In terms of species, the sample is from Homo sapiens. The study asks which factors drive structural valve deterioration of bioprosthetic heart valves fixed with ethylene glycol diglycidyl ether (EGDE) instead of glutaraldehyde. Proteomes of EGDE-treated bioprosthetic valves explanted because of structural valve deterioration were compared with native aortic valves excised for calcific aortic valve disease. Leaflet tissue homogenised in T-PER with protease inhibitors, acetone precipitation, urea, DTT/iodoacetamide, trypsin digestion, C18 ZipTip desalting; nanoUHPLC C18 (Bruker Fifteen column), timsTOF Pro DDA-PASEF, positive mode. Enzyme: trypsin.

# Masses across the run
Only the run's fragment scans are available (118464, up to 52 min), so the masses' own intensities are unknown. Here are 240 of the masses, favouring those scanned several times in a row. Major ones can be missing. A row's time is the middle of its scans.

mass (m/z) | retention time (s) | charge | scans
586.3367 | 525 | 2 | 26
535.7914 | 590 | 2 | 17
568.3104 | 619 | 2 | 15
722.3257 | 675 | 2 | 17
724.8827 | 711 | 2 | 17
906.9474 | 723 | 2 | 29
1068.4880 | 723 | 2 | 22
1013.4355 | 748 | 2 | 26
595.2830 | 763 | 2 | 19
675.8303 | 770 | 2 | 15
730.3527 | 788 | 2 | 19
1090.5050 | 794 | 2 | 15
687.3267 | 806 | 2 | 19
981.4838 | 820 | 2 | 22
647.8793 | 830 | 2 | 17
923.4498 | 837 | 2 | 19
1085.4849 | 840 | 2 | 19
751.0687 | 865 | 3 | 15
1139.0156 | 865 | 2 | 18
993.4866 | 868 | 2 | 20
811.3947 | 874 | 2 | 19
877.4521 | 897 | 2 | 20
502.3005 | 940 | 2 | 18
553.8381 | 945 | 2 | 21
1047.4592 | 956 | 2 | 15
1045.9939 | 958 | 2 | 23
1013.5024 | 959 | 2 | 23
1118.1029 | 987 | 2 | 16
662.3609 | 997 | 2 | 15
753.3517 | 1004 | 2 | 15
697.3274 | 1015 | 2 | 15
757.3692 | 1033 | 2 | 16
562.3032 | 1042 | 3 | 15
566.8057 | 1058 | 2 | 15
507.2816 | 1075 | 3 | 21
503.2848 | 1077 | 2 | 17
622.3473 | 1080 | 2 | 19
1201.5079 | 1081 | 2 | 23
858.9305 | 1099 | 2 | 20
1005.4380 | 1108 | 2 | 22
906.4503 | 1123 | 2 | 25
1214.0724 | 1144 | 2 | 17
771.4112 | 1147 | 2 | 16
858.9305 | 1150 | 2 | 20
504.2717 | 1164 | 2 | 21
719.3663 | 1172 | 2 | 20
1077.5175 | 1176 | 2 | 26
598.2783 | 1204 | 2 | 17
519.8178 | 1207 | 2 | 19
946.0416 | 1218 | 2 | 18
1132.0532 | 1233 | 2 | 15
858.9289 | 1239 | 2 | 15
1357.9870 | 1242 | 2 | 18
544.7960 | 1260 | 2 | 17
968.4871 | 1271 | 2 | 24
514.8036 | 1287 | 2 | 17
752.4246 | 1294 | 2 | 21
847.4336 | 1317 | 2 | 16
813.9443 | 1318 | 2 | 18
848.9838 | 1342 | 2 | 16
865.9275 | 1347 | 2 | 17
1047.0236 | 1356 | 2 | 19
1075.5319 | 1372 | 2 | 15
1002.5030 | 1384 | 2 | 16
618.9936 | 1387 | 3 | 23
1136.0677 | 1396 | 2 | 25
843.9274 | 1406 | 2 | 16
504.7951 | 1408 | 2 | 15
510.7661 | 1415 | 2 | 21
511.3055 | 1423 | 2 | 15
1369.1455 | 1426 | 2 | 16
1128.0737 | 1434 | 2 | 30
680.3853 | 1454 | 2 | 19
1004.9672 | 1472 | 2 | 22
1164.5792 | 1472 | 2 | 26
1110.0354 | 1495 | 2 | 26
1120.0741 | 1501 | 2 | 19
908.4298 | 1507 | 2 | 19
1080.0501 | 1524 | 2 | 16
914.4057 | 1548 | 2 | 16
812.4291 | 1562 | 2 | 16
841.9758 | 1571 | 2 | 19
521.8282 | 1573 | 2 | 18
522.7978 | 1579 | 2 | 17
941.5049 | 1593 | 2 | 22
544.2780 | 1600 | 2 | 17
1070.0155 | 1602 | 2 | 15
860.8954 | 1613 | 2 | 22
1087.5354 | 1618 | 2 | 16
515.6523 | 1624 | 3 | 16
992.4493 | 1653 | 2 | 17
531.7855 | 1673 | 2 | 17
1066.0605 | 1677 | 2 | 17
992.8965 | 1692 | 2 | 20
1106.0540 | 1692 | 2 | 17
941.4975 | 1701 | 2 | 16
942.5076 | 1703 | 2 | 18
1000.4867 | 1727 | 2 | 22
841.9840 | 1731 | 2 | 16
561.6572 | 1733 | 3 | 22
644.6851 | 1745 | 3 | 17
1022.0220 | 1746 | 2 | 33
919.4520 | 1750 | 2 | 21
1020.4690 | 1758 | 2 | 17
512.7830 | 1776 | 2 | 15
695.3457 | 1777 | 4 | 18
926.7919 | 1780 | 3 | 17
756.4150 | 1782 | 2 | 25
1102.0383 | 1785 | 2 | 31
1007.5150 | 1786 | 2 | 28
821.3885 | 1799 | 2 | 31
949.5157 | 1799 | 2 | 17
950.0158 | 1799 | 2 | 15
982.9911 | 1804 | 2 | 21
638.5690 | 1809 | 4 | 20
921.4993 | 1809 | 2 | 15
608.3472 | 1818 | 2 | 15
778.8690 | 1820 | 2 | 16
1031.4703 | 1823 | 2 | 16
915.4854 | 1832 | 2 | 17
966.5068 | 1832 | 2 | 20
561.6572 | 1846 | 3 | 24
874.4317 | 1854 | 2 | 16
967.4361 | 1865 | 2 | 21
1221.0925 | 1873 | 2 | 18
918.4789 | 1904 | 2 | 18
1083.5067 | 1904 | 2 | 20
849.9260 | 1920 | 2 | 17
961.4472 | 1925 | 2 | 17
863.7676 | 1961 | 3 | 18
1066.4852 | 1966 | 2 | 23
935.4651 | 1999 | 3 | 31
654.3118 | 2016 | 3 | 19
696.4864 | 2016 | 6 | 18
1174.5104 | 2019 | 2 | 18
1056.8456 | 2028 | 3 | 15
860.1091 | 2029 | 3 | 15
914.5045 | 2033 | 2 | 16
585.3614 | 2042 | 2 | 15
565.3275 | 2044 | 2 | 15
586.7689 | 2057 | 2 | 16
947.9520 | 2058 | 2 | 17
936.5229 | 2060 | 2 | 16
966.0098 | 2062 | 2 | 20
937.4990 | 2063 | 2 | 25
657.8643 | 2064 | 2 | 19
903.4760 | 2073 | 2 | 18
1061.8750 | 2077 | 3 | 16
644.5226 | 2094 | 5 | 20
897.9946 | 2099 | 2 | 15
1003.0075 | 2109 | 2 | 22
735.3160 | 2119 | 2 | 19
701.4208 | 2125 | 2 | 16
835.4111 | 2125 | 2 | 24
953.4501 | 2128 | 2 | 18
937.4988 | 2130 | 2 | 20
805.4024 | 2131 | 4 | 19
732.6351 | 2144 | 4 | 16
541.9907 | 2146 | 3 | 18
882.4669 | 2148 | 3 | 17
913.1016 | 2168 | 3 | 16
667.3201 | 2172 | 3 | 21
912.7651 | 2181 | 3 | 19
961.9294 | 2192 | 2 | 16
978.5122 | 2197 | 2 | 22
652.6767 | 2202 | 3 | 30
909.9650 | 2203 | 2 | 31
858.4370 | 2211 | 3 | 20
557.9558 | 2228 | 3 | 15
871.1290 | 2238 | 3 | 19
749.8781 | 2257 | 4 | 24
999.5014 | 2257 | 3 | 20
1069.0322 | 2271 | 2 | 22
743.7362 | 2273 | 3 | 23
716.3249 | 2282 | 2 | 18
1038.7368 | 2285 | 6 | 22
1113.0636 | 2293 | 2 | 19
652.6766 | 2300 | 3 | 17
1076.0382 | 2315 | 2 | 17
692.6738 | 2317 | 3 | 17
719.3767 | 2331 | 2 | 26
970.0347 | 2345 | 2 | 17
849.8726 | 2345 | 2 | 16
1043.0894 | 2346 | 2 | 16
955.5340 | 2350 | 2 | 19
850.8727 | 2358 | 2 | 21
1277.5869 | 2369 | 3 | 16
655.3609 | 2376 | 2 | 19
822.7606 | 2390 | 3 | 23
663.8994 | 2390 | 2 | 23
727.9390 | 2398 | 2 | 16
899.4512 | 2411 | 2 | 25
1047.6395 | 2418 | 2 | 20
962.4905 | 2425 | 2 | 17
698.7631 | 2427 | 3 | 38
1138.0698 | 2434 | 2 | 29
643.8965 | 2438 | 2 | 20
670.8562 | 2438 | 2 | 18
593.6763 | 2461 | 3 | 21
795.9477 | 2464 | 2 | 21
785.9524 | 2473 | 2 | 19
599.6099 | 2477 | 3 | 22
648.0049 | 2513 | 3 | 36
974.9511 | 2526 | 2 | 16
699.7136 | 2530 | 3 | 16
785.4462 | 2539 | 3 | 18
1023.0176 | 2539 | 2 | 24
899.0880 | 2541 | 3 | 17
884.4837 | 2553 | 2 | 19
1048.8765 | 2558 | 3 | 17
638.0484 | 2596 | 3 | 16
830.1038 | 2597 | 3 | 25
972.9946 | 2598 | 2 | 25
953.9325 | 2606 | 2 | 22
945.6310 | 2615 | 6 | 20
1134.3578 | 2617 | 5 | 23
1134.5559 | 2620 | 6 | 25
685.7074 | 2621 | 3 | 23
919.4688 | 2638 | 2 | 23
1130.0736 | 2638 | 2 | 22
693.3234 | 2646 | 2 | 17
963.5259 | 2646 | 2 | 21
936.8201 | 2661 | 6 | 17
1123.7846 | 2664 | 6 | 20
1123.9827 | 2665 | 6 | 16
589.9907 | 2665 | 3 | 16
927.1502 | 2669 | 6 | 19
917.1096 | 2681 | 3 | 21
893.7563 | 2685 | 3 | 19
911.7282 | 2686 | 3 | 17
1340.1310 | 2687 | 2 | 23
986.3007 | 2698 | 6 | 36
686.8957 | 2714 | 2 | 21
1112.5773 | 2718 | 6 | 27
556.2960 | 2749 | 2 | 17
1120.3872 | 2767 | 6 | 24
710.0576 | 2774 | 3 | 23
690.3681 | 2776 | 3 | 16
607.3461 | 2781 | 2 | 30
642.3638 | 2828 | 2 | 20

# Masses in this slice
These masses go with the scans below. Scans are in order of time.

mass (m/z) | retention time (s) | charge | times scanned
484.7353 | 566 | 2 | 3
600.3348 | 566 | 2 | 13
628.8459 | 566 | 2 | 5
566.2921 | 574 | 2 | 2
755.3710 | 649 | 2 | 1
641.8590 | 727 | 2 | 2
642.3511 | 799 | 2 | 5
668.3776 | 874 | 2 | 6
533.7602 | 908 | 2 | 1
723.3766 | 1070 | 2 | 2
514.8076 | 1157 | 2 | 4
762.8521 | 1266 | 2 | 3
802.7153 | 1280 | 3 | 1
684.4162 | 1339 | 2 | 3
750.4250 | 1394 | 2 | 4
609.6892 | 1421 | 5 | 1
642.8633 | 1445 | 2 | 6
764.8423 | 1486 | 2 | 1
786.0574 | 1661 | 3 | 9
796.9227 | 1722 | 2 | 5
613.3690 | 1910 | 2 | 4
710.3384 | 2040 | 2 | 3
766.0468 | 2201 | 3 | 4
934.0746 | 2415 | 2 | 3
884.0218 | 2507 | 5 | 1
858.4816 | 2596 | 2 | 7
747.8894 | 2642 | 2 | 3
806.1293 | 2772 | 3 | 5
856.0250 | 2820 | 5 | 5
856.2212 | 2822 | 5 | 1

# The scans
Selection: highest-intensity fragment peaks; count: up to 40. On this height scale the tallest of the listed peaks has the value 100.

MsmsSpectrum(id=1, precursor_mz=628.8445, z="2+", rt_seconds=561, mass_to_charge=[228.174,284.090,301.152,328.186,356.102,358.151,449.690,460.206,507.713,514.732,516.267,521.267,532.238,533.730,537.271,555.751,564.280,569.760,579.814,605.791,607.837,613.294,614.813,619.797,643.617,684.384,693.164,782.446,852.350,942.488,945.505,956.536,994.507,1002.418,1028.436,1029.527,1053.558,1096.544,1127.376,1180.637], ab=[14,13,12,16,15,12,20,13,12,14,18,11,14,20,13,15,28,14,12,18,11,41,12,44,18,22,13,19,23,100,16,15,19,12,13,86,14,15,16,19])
Fragment annotation: {"y8": 942.488, "y9": 1029.527, "b2": 228.174, "b7": 782.446, "b10": 1053.558}
Possible identities:
1) VKSPELQAEAK[Carbamidomethyl] (confidence 25%)
2) VKSPELQAE[Carbamidomethyl]AK (confidence 10%)
Positional isomers that this scan does not fully resolve.

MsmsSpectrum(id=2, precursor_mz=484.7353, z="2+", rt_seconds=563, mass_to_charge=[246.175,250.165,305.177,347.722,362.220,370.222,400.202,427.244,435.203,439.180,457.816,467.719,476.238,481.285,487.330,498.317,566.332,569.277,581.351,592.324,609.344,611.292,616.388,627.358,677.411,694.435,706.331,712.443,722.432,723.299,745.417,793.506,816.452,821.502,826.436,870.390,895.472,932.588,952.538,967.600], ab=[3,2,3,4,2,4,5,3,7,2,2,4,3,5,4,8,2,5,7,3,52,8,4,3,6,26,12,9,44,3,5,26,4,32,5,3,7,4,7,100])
Fragment annotation: {"y4": 569.277, "y5": 706.331, "y6(2+)": 435.203, "b3": 400.202}
Possible identities:
1) VYHYQMK (confidence 90%)
Probable second peptide in the scan: VRPQQLVK [z=2] - b4 481.285, b5 609.344, b6 722.432, b7 821.502

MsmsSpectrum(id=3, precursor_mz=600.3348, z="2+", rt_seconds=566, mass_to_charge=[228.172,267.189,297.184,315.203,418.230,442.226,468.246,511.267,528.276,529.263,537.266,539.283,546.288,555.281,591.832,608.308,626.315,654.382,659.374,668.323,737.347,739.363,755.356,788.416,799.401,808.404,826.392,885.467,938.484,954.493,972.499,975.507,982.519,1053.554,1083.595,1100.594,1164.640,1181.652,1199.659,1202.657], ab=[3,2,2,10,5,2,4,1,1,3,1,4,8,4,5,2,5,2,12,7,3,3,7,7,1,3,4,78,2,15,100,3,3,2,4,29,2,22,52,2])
Fragment annotation: {"y4": 418.230, "y5": 546.288, "y6": 659.374, "y7": 788.416, "y8": 885.467, "y9": 972.499, "y10": 1100.594, "b2": 228.172, "b3": 315.203, "b6": 654.382, "b9": 982.519, "b10": 1053.554, "y5-H2O": 528.276, "y5-NH3": 529.263, "y9-H2O": 954.493, "precursor": 1199.659, "int KSPE": 442.226, "int PELQ": 468.246, "int PELQA": 539.283, "int PELQAE": 668.323}
Possible identities:
1) VKSPELQAEAK (confidence 99%)

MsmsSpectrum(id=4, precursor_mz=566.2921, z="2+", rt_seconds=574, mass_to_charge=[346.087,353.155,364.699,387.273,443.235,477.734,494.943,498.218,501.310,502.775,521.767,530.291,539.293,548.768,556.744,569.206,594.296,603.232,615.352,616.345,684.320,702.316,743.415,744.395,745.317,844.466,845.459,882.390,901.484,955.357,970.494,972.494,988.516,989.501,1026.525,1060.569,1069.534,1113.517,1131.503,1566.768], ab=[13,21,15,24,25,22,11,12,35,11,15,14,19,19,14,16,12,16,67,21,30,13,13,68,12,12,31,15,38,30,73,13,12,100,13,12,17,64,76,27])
Fragment annotation: none
Possible identities: no peptide assigned

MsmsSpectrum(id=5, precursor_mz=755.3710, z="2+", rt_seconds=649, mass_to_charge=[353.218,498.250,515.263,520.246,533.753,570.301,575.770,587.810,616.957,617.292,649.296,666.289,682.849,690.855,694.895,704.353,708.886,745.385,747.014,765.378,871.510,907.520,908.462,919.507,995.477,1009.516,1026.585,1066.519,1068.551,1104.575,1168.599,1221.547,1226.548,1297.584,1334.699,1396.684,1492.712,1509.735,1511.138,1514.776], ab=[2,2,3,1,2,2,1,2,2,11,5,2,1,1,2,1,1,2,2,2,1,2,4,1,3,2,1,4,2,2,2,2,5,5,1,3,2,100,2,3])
Fragment annotation: {"y4": 520.246, "y5": 617.292, "y6": 745.385, "y7": 908.462, "y8": 995.477, "y8(2+)": 498.250, "y9": 1066.519, "y9(2+)": 533.753, "y10": 1226.548, "y11": 1297.584, "y11(2+)": 649.296, "b5": 515.263, "precursor": 1509.735}
Possible identities:
1) IVAC[Carbamidomethyl]ASYKPSREE (confidence 99%)

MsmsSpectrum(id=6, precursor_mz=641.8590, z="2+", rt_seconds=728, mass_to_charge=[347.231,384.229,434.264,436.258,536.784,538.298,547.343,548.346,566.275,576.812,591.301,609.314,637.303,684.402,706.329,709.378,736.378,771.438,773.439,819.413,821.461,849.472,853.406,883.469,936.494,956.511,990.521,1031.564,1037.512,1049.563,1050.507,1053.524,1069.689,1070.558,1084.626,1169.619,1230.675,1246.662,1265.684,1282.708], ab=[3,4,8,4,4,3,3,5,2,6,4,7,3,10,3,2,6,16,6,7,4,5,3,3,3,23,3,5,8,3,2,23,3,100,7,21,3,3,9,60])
Fragment annotation: {"y3": 347.231, "y4": 434.264, "y5": 547.343, "y6": 684.402, "y7": 771.438, "y9": 956.511, "y10": 1070.558, "y11": 1169.619, "b4": 384.229, "b7": 736.378, "b8": 849.472, "b9": 936.494, "b10": 1049.563, "y10-NH3": 1053.524, "y11-NH3(2+)": 576.812, "b10-H2O": 1031.564, "a8": 821.461, "precursor": 1282.708}
Possible identities:
1) LVNGQSHISLSK (confidence 99%)

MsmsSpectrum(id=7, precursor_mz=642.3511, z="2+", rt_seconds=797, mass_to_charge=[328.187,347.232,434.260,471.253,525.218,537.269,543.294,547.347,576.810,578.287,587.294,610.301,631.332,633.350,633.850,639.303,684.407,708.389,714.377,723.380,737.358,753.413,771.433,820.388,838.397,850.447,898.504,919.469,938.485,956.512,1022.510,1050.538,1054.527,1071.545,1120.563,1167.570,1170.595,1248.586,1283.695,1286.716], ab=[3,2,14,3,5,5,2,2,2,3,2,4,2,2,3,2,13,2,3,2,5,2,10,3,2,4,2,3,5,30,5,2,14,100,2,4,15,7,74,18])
Against scan 6, this peptide measures about 0.98 Da heavier. The peaks in common include scan 6's y3, y4, y5, y6, y7 and y9. Moved by the same mass: scan 6's b7 to 737.358, b8 to 850.447, b10 to 1050.538, y10 to 1071.545, y11 to 1170.595.
Fragment annotation: {"y3": 347.232, "y4": 434.260, "y5": 547.347, "y6": 684.407, "y7": 771.433, "y9": 956.512, "y10": 1071.545, "y11": 1170.595, "b3": 328.187, "b7": 737.358, "b8": 850.447, "b10": 1050.538, "y7-H2O": 753.413, "y10-NH3": 1054.527, "y11-H2O(2+)": 576.810, "b9-H2O": 919.469, "b11-NH3": 1120.563, "precursor-H2O(2+)": 633.350, "precursor-NH3(2+)": 633.850, "precursor": 1283.695}
Possible identities:
1) LVN[Deamidated]GQSHISLSK (confidence 99%)

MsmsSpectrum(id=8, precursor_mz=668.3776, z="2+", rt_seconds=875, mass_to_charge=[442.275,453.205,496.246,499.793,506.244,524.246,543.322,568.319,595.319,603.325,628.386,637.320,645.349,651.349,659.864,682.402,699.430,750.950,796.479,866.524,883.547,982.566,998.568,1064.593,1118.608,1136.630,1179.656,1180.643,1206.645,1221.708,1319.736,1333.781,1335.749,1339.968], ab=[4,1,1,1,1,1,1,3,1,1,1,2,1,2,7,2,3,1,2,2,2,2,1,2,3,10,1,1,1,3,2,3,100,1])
Fragment annotation: {"y5": 628.386, "y6": 699.430, "y8": 883.547, "y8(2+)": 442.275, "y9": 998.568, "y9(2+)": 499.793, "y10(2+)": 568.319, "b4": 453.205, "b5": 524.246, "b6": 637.320, "b10": 1064.593, "y6-NH3": 682.402, "y8-NH3": 866.524, "y10-NH3": 1118.608, "y11-NH3(2+)": 603.325, "b5-H2O": 506.244, "precursor-NH3(2+)": 659.864, "precursor": 1335.749}
Possible identities:
1) LSHN[Deamidated]AIASLRPR (confidence 99%)

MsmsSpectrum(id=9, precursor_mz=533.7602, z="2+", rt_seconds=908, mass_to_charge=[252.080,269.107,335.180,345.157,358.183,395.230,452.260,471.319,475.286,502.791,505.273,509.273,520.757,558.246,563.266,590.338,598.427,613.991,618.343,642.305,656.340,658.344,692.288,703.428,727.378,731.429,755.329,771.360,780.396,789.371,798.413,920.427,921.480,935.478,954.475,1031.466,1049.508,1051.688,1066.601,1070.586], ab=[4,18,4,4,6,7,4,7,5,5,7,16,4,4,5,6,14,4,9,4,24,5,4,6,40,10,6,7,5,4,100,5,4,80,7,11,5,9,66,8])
Fragment annotation: {"y3": 395.230, "y5": 509.273, "y6": 656.340, "y7": 727.378, "y8": 798.413, "y9": 935.478, "b2": 269.107, "b5": 558.246, "y8-H2O": 780.396, "b8-H2O": 755.329}
Possible identities:
1) MHAAFGGTFK (confidence 99%)

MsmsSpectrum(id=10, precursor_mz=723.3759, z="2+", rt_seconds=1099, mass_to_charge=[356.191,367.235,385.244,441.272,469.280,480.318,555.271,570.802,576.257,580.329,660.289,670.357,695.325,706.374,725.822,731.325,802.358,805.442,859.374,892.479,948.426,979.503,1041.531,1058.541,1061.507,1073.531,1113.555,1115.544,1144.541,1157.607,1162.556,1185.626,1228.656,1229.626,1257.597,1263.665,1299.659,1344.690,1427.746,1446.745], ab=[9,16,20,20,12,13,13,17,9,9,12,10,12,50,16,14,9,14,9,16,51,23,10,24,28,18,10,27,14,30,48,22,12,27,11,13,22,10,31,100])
Fragment annotation: {"y7": 576.257, "y10": 948.426, "y11": 1061.507, "y12": 1162.556, "b4": 385.244, "b11": 1157.607, "b12": 1228.656, "b13": 1299.659, "y12-H2O": 1144.541, "b4-H2O": 367.235, "b5-H2O": 480.318, "b11-NH3(2+)": 570.802}
Possible identities:
1) AVLTIDEKGTEAAGA (confidence 99%)

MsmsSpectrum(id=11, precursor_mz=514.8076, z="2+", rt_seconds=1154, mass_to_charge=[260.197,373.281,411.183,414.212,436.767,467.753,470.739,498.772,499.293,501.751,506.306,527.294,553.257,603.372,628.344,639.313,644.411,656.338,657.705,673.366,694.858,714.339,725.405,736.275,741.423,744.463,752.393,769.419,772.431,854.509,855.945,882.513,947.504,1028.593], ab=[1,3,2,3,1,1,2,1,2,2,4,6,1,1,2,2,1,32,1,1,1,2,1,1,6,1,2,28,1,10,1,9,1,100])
Fragment annotation: {"y2": 260.197, "y3": 373.281, "b4": 414.212, "b5": 527.294, "b6": 656.338, "b7": 769.419, "b8": 882.513, "y8-H2O": 854.509, "b6-NH3": 639.313, "b7-NH3": 752.393, "a6": 628.344, "a7": 741.423}
Possible identities:
1) RQ[Deamidated]GALELIK (confidence 90%)

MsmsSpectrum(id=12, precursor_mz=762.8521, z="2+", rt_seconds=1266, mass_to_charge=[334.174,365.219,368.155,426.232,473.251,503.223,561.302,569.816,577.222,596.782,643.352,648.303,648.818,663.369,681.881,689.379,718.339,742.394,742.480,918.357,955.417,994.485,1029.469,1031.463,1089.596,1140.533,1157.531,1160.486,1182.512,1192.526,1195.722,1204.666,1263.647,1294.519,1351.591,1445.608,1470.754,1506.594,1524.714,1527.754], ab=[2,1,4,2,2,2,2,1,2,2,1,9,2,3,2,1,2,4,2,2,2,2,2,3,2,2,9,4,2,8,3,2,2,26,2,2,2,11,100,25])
Fragment annotation: {"y3": 365.219, "y8": 994.485, "y9": 1157.531, "b3": 368.155, "b7": 918.357, "b9": 1160.486, "y9-NH3": 1140.533}
Possible identities:
1) TEHYEEQ[Deamidated]IEAFK (confidence 30%)

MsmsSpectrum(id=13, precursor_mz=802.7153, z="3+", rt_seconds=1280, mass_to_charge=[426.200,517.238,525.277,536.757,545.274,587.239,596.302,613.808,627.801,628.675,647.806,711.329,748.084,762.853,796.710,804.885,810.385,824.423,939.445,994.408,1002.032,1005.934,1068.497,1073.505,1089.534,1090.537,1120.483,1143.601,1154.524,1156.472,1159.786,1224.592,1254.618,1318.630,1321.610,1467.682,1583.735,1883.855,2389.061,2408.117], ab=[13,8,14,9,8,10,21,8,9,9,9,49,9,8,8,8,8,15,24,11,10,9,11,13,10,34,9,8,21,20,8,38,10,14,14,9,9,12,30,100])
Fragment annotation: {"y4": 525.277, "y5": 596.302, "y6": 711.329, "y7": 824.423, "y8": 939.445, "y10": 1154.524, "b9": 1089.534, "b9(2+)": 545.274, "b12": 1467.682, "b9-NH3(2+)": 536.757, "b11-H2O": 1321.610, "precursor-H2O(3+)": 796.710}
Possible identities:
1) LKTQFNNNEYSQDLDAYNTK (confidence 90%)

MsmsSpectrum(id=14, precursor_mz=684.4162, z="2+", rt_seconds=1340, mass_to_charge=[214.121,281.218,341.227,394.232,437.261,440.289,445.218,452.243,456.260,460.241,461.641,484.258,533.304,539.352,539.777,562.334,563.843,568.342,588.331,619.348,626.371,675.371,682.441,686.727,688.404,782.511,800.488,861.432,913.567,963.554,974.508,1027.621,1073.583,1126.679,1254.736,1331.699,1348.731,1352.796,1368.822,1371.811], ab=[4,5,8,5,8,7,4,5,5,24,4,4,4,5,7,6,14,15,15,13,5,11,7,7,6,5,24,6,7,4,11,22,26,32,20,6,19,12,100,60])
Fragment annotation: {"y4": 460.241, "y5": 588.331, "y7": 800.488, "y8": 913.567, "y9": 1027.621, "y10": 1126.679, "y10(2+)": 563.843, "y11": 1254.736, "b5": 568.342}
Possible identities:
1) LQVNLLVKPSEK (confidence 99%)

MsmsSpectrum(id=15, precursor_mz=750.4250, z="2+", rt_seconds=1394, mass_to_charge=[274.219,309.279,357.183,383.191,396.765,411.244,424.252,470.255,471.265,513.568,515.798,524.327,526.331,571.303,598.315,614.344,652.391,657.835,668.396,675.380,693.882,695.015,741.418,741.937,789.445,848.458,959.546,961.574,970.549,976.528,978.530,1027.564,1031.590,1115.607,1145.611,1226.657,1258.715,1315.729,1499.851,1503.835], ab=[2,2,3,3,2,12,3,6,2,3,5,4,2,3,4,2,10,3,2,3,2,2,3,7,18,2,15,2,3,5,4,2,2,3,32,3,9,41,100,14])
Fragment annotation: {"y3": 411.244, "y4": 524.327, "y5": 652.391, "y6": 789.445, "y8": 959.546, "y9(2+)": 515.798, "y10": 1145.611, "y12": 1315.729, "y13(2+)": 693.882, "b5": 470.255, "b7": 598.315, "b9": 848.458, "b10": 976.528, "b12": 1226.657, "precursor-H2O(2+)": 741.418}
Possible identities:
1) LAGLDAGLHQLHVR (confidence 99%)

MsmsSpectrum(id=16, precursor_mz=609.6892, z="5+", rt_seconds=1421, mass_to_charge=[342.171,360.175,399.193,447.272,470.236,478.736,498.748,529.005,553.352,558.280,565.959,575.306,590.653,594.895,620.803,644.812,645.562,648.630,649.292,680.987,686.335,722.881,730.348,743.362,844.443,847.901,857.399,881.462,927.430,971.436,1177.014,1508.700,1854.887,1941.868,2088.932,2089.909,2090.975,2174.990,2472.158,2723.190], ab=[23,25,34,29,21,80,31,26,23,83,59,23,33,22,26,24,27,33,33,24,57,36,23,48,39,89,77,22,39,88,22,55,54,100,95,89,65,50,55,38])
Fragment annotation: {"y7": 927.430, "y10(2+)": 620.803, "y12": 1508.700, "y14(2+)": 847.901, "y16": 1941.868, "y16(2+)": 971.436, "y17": 2088.932, "b4": 558.280, "b5": 686.335, "b6": 743.362, "b7": 857.399, "b8(2+)": 478.736}
Possible identities:
1) SRWQQGNVFSC[Carbamidomethyl]SVMHEALHNHYTQK (confidence 90%)

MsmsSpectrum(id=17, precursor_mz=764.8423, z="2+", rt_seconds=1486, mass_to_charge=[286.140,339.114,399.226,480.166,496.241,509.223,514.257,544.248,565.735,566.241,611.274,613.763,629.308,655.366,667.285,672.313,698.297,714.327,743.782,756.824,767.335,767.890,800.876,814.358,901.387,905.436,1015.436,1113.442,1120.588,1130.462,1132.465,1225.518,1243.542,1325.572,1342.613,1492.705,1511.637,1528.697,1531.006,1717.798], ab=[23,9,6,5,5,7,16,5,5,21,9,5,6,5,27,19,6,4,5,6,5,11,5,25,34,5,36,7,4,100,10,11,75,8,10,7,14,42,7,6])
Fragment annotation: {"y4": 509.223, "y10": 1130.462, "y10(2+)": 565.735, "y11": 1243.542, "y12": 1342.613, "b3": 286.140, "b4": 399.226, "b7": 672.313, "y10-NH3": 1113.442, "y11-NH3(2+)": 613.763, "y12-NH3": 1325.572}
Possible identities:
1) ADVLSGENAYMC[Carbamidomethyl]AK (confidence 90%)

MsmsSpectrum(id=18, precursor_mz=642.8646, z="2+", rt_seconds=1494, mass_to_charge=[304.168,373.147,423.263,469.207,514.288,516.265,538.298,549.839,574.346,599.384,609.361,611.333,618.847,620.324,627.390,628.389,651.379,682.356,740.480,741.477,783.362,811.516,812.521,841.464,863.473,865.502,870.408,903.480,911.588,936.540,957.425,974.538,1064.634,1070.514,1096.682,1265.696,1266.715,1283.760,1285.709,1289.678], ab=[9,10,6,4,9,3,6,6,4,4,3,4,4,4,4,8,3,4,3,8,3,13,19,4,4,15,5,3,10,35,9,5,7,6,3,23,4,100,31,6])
Fragment annotation: {"y3": 423.263, "y7": 865.502, "y8": 936.540, "y9": 1064.634}
Possible identities:
1) [Carbamidomethyl]-YKATLLDIYK (confidence 85%)

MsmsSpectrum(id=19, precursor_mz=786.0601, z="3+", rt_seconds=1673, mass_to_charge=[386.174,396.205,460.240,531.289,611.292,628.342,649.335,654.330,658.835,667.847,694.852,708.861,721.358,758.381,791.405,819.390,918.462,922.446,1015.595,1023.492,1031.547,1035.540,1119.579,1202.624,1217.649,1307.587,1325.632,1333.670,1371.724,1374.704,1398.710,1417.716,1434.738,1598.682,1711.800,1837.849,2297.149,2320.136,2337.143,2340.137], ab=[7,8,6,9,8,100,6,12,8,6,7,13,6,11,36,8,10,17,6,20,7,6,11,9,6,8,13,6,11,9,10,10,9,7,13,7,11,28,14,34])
Fragment annotation: {"y5": 531.289, "y6": 628.342, "y7": 791.405, "y7(2+)": 396.205, "y8": 922.446, "y9": 1023.492, "y13": 1325.632, "b7": 819.390, "b8": 918.462, "b9": 1031.547, "b13": 1333.670, "b14": 1434.738, "y12-NH3(2+)": 611.292, "y13-H2O": 1307.587, "b13-NH3(2+)": 658.835, "b14-NH3": 1417.716, "b14-H2O(2+)": 708.861, "b16-NH3": 1711.800}
Possible identities:
1) KDLYANNVLSGGTTMYPGIADR (confidence 90%)

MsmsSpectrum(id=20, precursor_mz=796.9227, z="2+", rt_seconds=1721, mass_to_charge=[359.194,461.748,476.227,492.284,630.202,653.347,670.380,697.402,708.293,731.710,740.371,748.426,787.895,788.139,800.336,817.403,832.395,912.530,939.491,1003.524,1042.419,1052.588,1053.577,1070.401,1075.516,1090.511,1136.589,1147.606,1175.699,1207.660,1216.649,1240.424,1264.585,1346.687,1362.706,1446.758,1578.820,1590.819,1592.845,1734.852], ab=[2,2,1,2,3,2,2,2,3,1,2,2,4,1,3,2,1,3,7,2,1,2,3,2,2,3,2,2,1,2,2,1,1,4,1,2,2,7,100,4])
Fragment annotation: {"y5": 653.347, "b6": 740.371, "b9": 1053.577, "b10": 1216.649, "b12": 1446.758, "y3-H2O": 359.194, "y6-H2O": 748.426, "b8-H2O(2+)": 461.748, "precursor": 1592.845}
Possible identities:
1) RPW[Oxidation]NVASLIYETK (confidence 20%)
2) RP[Oxidation]WNVASLIYETK (confidence 15%)
Positional isomers that this scan does not fully resolve.

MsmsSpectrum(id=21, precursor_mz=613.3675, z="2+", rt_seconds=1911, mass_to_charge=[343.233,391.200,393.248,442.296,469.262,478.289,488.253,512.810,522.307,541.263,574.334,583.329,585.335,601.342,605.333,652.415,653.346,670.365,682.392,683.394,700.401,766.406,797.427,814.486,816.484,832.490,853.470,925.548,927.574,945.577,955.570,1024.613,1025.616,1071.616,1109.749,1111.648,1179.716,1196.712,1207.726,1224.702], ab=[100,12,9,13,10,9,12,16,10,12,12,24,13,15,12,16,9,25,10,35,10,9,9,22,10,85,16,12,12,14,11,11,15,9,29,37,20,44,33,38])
Fragment annotation: none
Possible identities: not identified

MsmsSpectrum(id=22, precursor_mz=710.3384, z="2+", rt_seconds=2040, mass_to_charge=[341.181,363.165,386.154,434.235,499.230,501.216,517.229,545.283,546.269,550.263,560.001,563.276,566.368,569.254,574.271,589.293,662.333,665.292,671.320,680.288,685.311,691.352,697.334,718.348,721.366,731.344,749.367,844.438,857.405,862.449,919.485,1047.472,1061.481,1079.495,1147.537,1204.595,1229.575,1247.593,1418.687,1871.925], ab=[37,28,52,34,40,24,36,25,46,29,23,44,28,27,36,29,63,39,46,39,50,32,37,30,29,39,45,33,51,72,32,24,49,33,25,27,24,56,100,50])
Fragment annotation: {"y4": 341.181, "y5": 501.216, "y7": 671.320, "y8": 857.405, "b5": 563.276, "b6": 749.367, "b7": 862.449, "b8": 919.485, "b9": 1079.495, "b11": 1247.593, "b6-H2O": 731.344, "b7-H2O": 844.438, "b9-H2O": 1061.481, "b11-H2O": 1229.575, "a6": 721.366, "int AQY": 363.165, "int GC[Carbamidomethyl]PA": 386.154}
Possible identities:
1) SIAQYWLGC[Carbamidomethyl]PAPG (confidence 99%)

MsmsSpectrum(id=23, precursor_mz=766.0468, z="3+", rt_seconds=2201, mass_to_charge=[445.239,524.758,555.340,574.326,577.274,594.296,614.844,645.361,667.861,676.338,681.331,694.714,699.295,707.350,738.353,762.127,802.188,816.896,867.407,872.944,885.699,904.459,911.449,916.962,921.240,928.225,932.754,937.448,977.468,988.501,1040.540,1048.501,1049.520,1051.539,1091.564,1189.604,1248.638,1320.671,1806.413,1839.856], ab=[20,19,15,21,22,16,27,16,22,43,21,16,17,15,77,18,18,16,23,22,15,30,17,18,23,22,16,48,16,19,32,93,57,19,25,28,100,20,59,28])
Fragment annotation: {"y4": 594.296, "y5": 681.331, "y6": 738.353, "y8": 937.448, "y11": 1248.638, "b8": 977.468, "b9": 1048.501, "b9(2+)": 524.758, "y4-NH3": 577.274}
Possible identities:
1) LHFFMPGFAPLTAQGSQQYR (confidence 90%)

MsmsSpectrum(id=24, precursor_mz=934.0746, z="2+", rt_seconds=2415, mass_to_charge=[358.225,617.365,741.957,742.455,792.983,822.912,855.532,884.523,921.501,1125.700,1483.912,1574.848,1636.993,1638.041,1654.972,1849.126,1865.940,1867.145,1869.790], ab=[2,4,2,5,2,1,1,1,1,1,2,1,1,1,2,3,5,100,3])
Fragment annotation: {"y5": 617.365, "y8": 884.523, "y10": 1125.700, "y13(2+)": 741.957, "b7": 742.455, "b8": 855.532, "y15-H2O": 1636.993, "precursor": 1867.145}
Possible identities:
1) LVATPLFLKPGIPYPIK (confidence 90%)

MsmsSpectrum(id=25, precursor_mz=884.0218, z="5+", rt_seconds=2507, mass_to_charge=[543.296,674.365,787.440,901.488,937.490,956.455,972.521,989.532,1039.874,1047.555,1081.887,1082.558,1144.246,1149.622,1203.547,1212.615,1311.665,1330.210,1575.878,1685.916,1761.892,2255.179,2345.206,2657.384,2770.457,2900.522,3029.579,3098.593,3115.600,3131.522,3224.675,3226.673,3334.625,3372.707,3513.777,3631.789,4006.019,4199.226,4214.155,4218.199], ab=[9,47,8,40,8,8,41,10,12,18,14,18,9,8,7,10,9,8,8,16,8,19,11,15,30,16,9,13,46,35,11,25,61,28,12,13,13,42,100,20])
Fragment annotation: none
Possible identities: unknown
Part of the spectrum fits: GFPIKEDFLEQSEQLFGAKPVSLTGKQEDDLANINQWVK [z=5] - y5 674.365, y7 901.488, y8 972.521, b9 1047.555, y20 2255.179, y28 3115.600, y30 3372.707

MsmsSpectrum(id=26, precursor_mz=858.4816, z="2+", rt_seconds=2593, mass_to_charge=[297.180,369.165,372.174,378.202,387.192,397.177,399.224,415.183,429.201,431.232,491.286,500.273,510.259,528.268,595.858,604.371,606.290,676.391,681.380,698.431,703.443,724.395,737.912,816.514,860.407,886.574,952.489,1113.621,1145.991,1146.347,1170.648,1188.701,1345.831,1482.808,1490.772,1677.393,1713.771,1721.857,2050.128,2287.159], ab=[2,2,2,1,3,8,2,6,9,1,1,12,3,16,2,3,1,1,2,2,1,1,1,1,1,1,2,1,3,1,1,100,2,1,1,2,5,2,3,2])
Fragment annotation: {"y4": 378.202, "y5": 491.286, "y6": 604.371, "y7": 703.443, "y8": 816.514, "y11": 1188.701, "b3": 372.174, "b4": 429.201, "b5": 528.268, "b5-H2O": 510.259, "a5": 500.273, "int EEGV": 415.183, "int PQFLVL": 698.431}
Possible identities:
1) IEEGVPQFLVLISSGK (confidence 99%)

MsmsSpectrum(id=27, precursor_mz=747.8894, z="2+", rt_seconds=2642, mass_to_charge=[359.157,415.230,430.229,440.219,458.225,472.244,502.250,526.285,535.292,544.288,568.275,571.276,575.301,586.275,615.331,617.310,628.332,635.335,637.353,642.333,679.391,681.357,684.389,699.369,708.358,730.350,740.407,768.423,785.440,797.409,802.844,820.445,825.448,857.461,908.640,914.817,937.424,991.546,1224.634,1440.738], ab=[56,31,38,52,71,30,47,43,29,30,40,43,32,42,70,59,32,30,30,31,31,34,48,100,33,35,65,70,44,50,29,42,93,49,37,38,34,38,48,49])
Fragment annotation: {"b4": 359.157, "b5": 458.225, "b7": 586.275, "b8": 699.369, "b5-H2O": 440.219, "b7-H2O": 568.275, "b8-H2O": 681.357, "b13-H2O": 1224.634, "a5": 430.229}
Possible identities:
1) GTEAVAGILSEITAY (confidence 80%)

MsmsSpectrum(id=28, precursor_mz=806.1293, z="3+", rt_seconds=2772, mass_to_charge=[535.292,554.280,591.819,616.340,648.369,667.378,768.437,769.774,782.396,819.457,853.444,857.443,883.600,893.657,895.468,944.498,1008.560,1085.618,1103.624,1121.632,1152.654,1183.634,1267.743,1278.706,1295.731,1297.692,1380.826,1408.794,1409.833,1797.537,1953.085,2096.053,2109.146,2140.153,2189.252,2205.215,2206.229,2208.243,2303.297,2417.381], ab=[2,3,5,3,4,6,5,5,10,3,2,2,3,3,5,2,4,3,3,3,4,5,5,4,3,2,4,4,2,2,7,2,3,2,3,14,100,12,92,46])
Fragment annotation: {"y4": 554.280, "y6": 782.396, "y7": 895.468, "y8": 1008.560, "y9": 1121.632, "y16": 1953.085, "y18": 2109.146, "y19": 2206.229, "y19(2+)": 1103.624, "y20": 2303.297, "b11(2+)": 591.819, "b12": 1295.731, "b12(2+)": 648.369, "b13": 1408.794, "b12-NH3": 1278.706, "a12": 1267.743, "a13": 1380.826, "int PGVFSK": 616.340}
Possible identities:
1) IPPGVFSKLENLLLLDLQHNR (confidence 99%)

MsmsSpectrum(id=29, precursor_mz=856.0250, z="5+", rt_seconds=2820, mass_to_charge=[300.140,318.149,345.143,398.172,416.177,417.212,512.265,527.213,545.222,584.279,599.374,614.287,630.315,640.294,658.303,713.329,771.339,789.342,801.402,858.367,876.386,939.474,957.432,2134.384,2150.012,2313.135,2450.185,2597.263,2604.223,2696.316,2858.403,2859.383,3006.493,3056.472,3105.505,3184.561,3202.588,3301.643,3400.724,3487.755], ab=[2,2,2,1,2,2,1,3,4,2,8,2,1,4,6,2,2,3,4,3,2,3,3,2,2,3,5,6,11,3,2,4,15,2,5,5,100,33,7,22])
Fragment annotation: {"y5": 599.374, "y19": 2313.135, "y20": 2450.185, "y21": 2597.263, "y22": 2696.316, "y23": 2859.383, "y24": 3006.493, "y25": 3105.505, "y26": 3202.588, "y27": 3301.643, "y28": 3400.724, "y29": 3487.755, "b4": 345.143, "b5": 416.177, "b6": 545.222, "b7": 658.303, "b8": 789.342, "b9": 876.386, "y26-H2O": 3184.561, "b5-H2O": 398.172, "b6-H2O": 527.213, "b7-H2O": 640.294, "b8-H2O": 771.339, "b9-H2O": 858.367, "b10-H2O": 957.432, "int MSV-H2O": 300.140, "int MSV": 318.149, "int NIFH": 512.265}
Possible identities:
1) GSAEAELMSVVPVFYVFHYLETGNHWNIFHSDPLIEK (confidence 90%)

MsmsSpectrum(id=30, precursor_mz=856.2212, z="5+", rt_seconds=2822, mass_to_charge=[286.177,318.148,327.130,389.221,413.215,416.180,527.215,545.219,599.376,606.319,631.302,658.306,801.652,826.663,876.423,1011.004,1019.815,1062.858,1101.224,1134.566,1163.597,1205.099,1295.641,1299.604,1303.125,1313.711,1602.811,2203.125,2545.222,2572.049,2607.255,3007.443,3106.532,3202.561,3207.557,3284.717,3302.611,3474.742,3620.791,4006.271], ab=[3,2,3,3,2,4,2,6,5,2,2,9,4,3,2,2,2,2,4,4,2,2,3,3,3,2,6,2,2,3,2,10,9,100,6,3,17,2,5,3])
Fragment annotation: {"y5": 599.376, "y21(2+)": 1299.604, "y24": 3007.443, "y25": 3106.532, "y27": 3302.611, "y28(3+)": 1134.566, "y29(3+)": 1163.597, "b5": 416.180, "b6": 545.219, "b7": 658.306, "y11-NH3": 1295.641, "b4-H2O": 327.130, "b6-H2O": 527.215, "int SVV": 286.177, "int MSV": 318.148}
Possible identities:
1) GSAEAELMSVVPVFYVFHYLETGN[Deamidated]HWNIFHSDPLIEK (confidence 35%)
2) GSAEAELMSVVPVFYVFHYLETGNHWN[Deamidated]IFHSDPLIEK (confidence 30%)
3) GSAEAELMSVVPVFYVFHYLETGNHWNIFHSDPLIEK as its M+1 isotope (confidence 10%)

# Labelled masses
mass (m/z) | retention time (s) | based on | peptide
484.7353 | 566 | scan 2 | VYHYQMK
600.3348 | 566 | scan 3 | VKSPELQAEAK
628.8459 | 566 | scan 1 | VKSPELQAEAK[Carbamidomethyl] (only a guess)
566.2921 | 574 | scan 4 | no label
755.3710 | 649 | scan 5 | IVAC[Carbamidomethyl]ASYKPSREE
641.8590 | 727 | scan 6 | LVNGQSHISLSK
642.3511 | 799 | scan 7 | LVN[Deamidated]GQSHISLSK
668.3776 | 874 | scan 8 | LSHN[Deamidated]AIASLRPR
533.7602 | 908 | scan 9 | MHAAFGGTFK
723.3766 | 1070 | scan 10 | AVLTIDEKGTEAAGA
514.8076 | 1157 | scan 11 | RQ[Deamidated]GALELIK
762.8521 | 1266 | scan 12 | TEHYEEQ[Deamidated]IEAFK (only a guess)
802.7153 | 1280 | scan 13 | LKTQFNNNEYSQDLDAYNTK
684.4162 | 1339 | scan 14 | LQVNLLVKPSEK
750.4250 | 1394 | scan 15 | LAGLDAGLHQLHVR
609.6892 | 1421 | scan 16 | SRWQQGNVFSC[Carbamidomethyl]SVMHEALHNHYTQK
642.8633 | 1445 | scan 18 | [Carbamidomethyl]-YKATLLDIYK
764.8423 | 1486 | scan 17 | ADVLSGENAYMC[Carbamidomethyl]AK
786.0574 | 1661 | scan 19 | KDLYANNVLSGGTTMYPGIADR
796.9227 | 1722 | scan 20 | RPW[Oxidation]NVASLIYETK (only a guess)
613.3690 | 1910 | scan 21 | no label
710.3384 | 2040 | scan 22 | SIAQYWLGC[Carbamidomethyl]PAPG
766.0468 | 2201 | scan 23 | LHFFMPGFAPLTAQGSQQYR
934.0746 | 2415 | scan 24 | LVATPLFLKPGIPYPIK
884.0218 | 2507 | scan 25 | no label
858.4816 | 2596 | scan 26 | IEEGVPQFLVLISSGK
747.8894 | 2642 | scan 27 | GTEAVAGILSEITAY (uncertain)
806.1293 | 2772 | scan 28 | IPPGVFSKLENLLLLDLQHNR
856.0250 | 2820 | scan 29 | GSAEAELMSVVPVFYVFHYLETGNHWNIFHSDPLIEK
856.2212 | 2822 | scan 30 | GSAEAELMSVVPVFYVFHYLETGN[Deamidated]HWNIFHSDPLIEK (only a guess)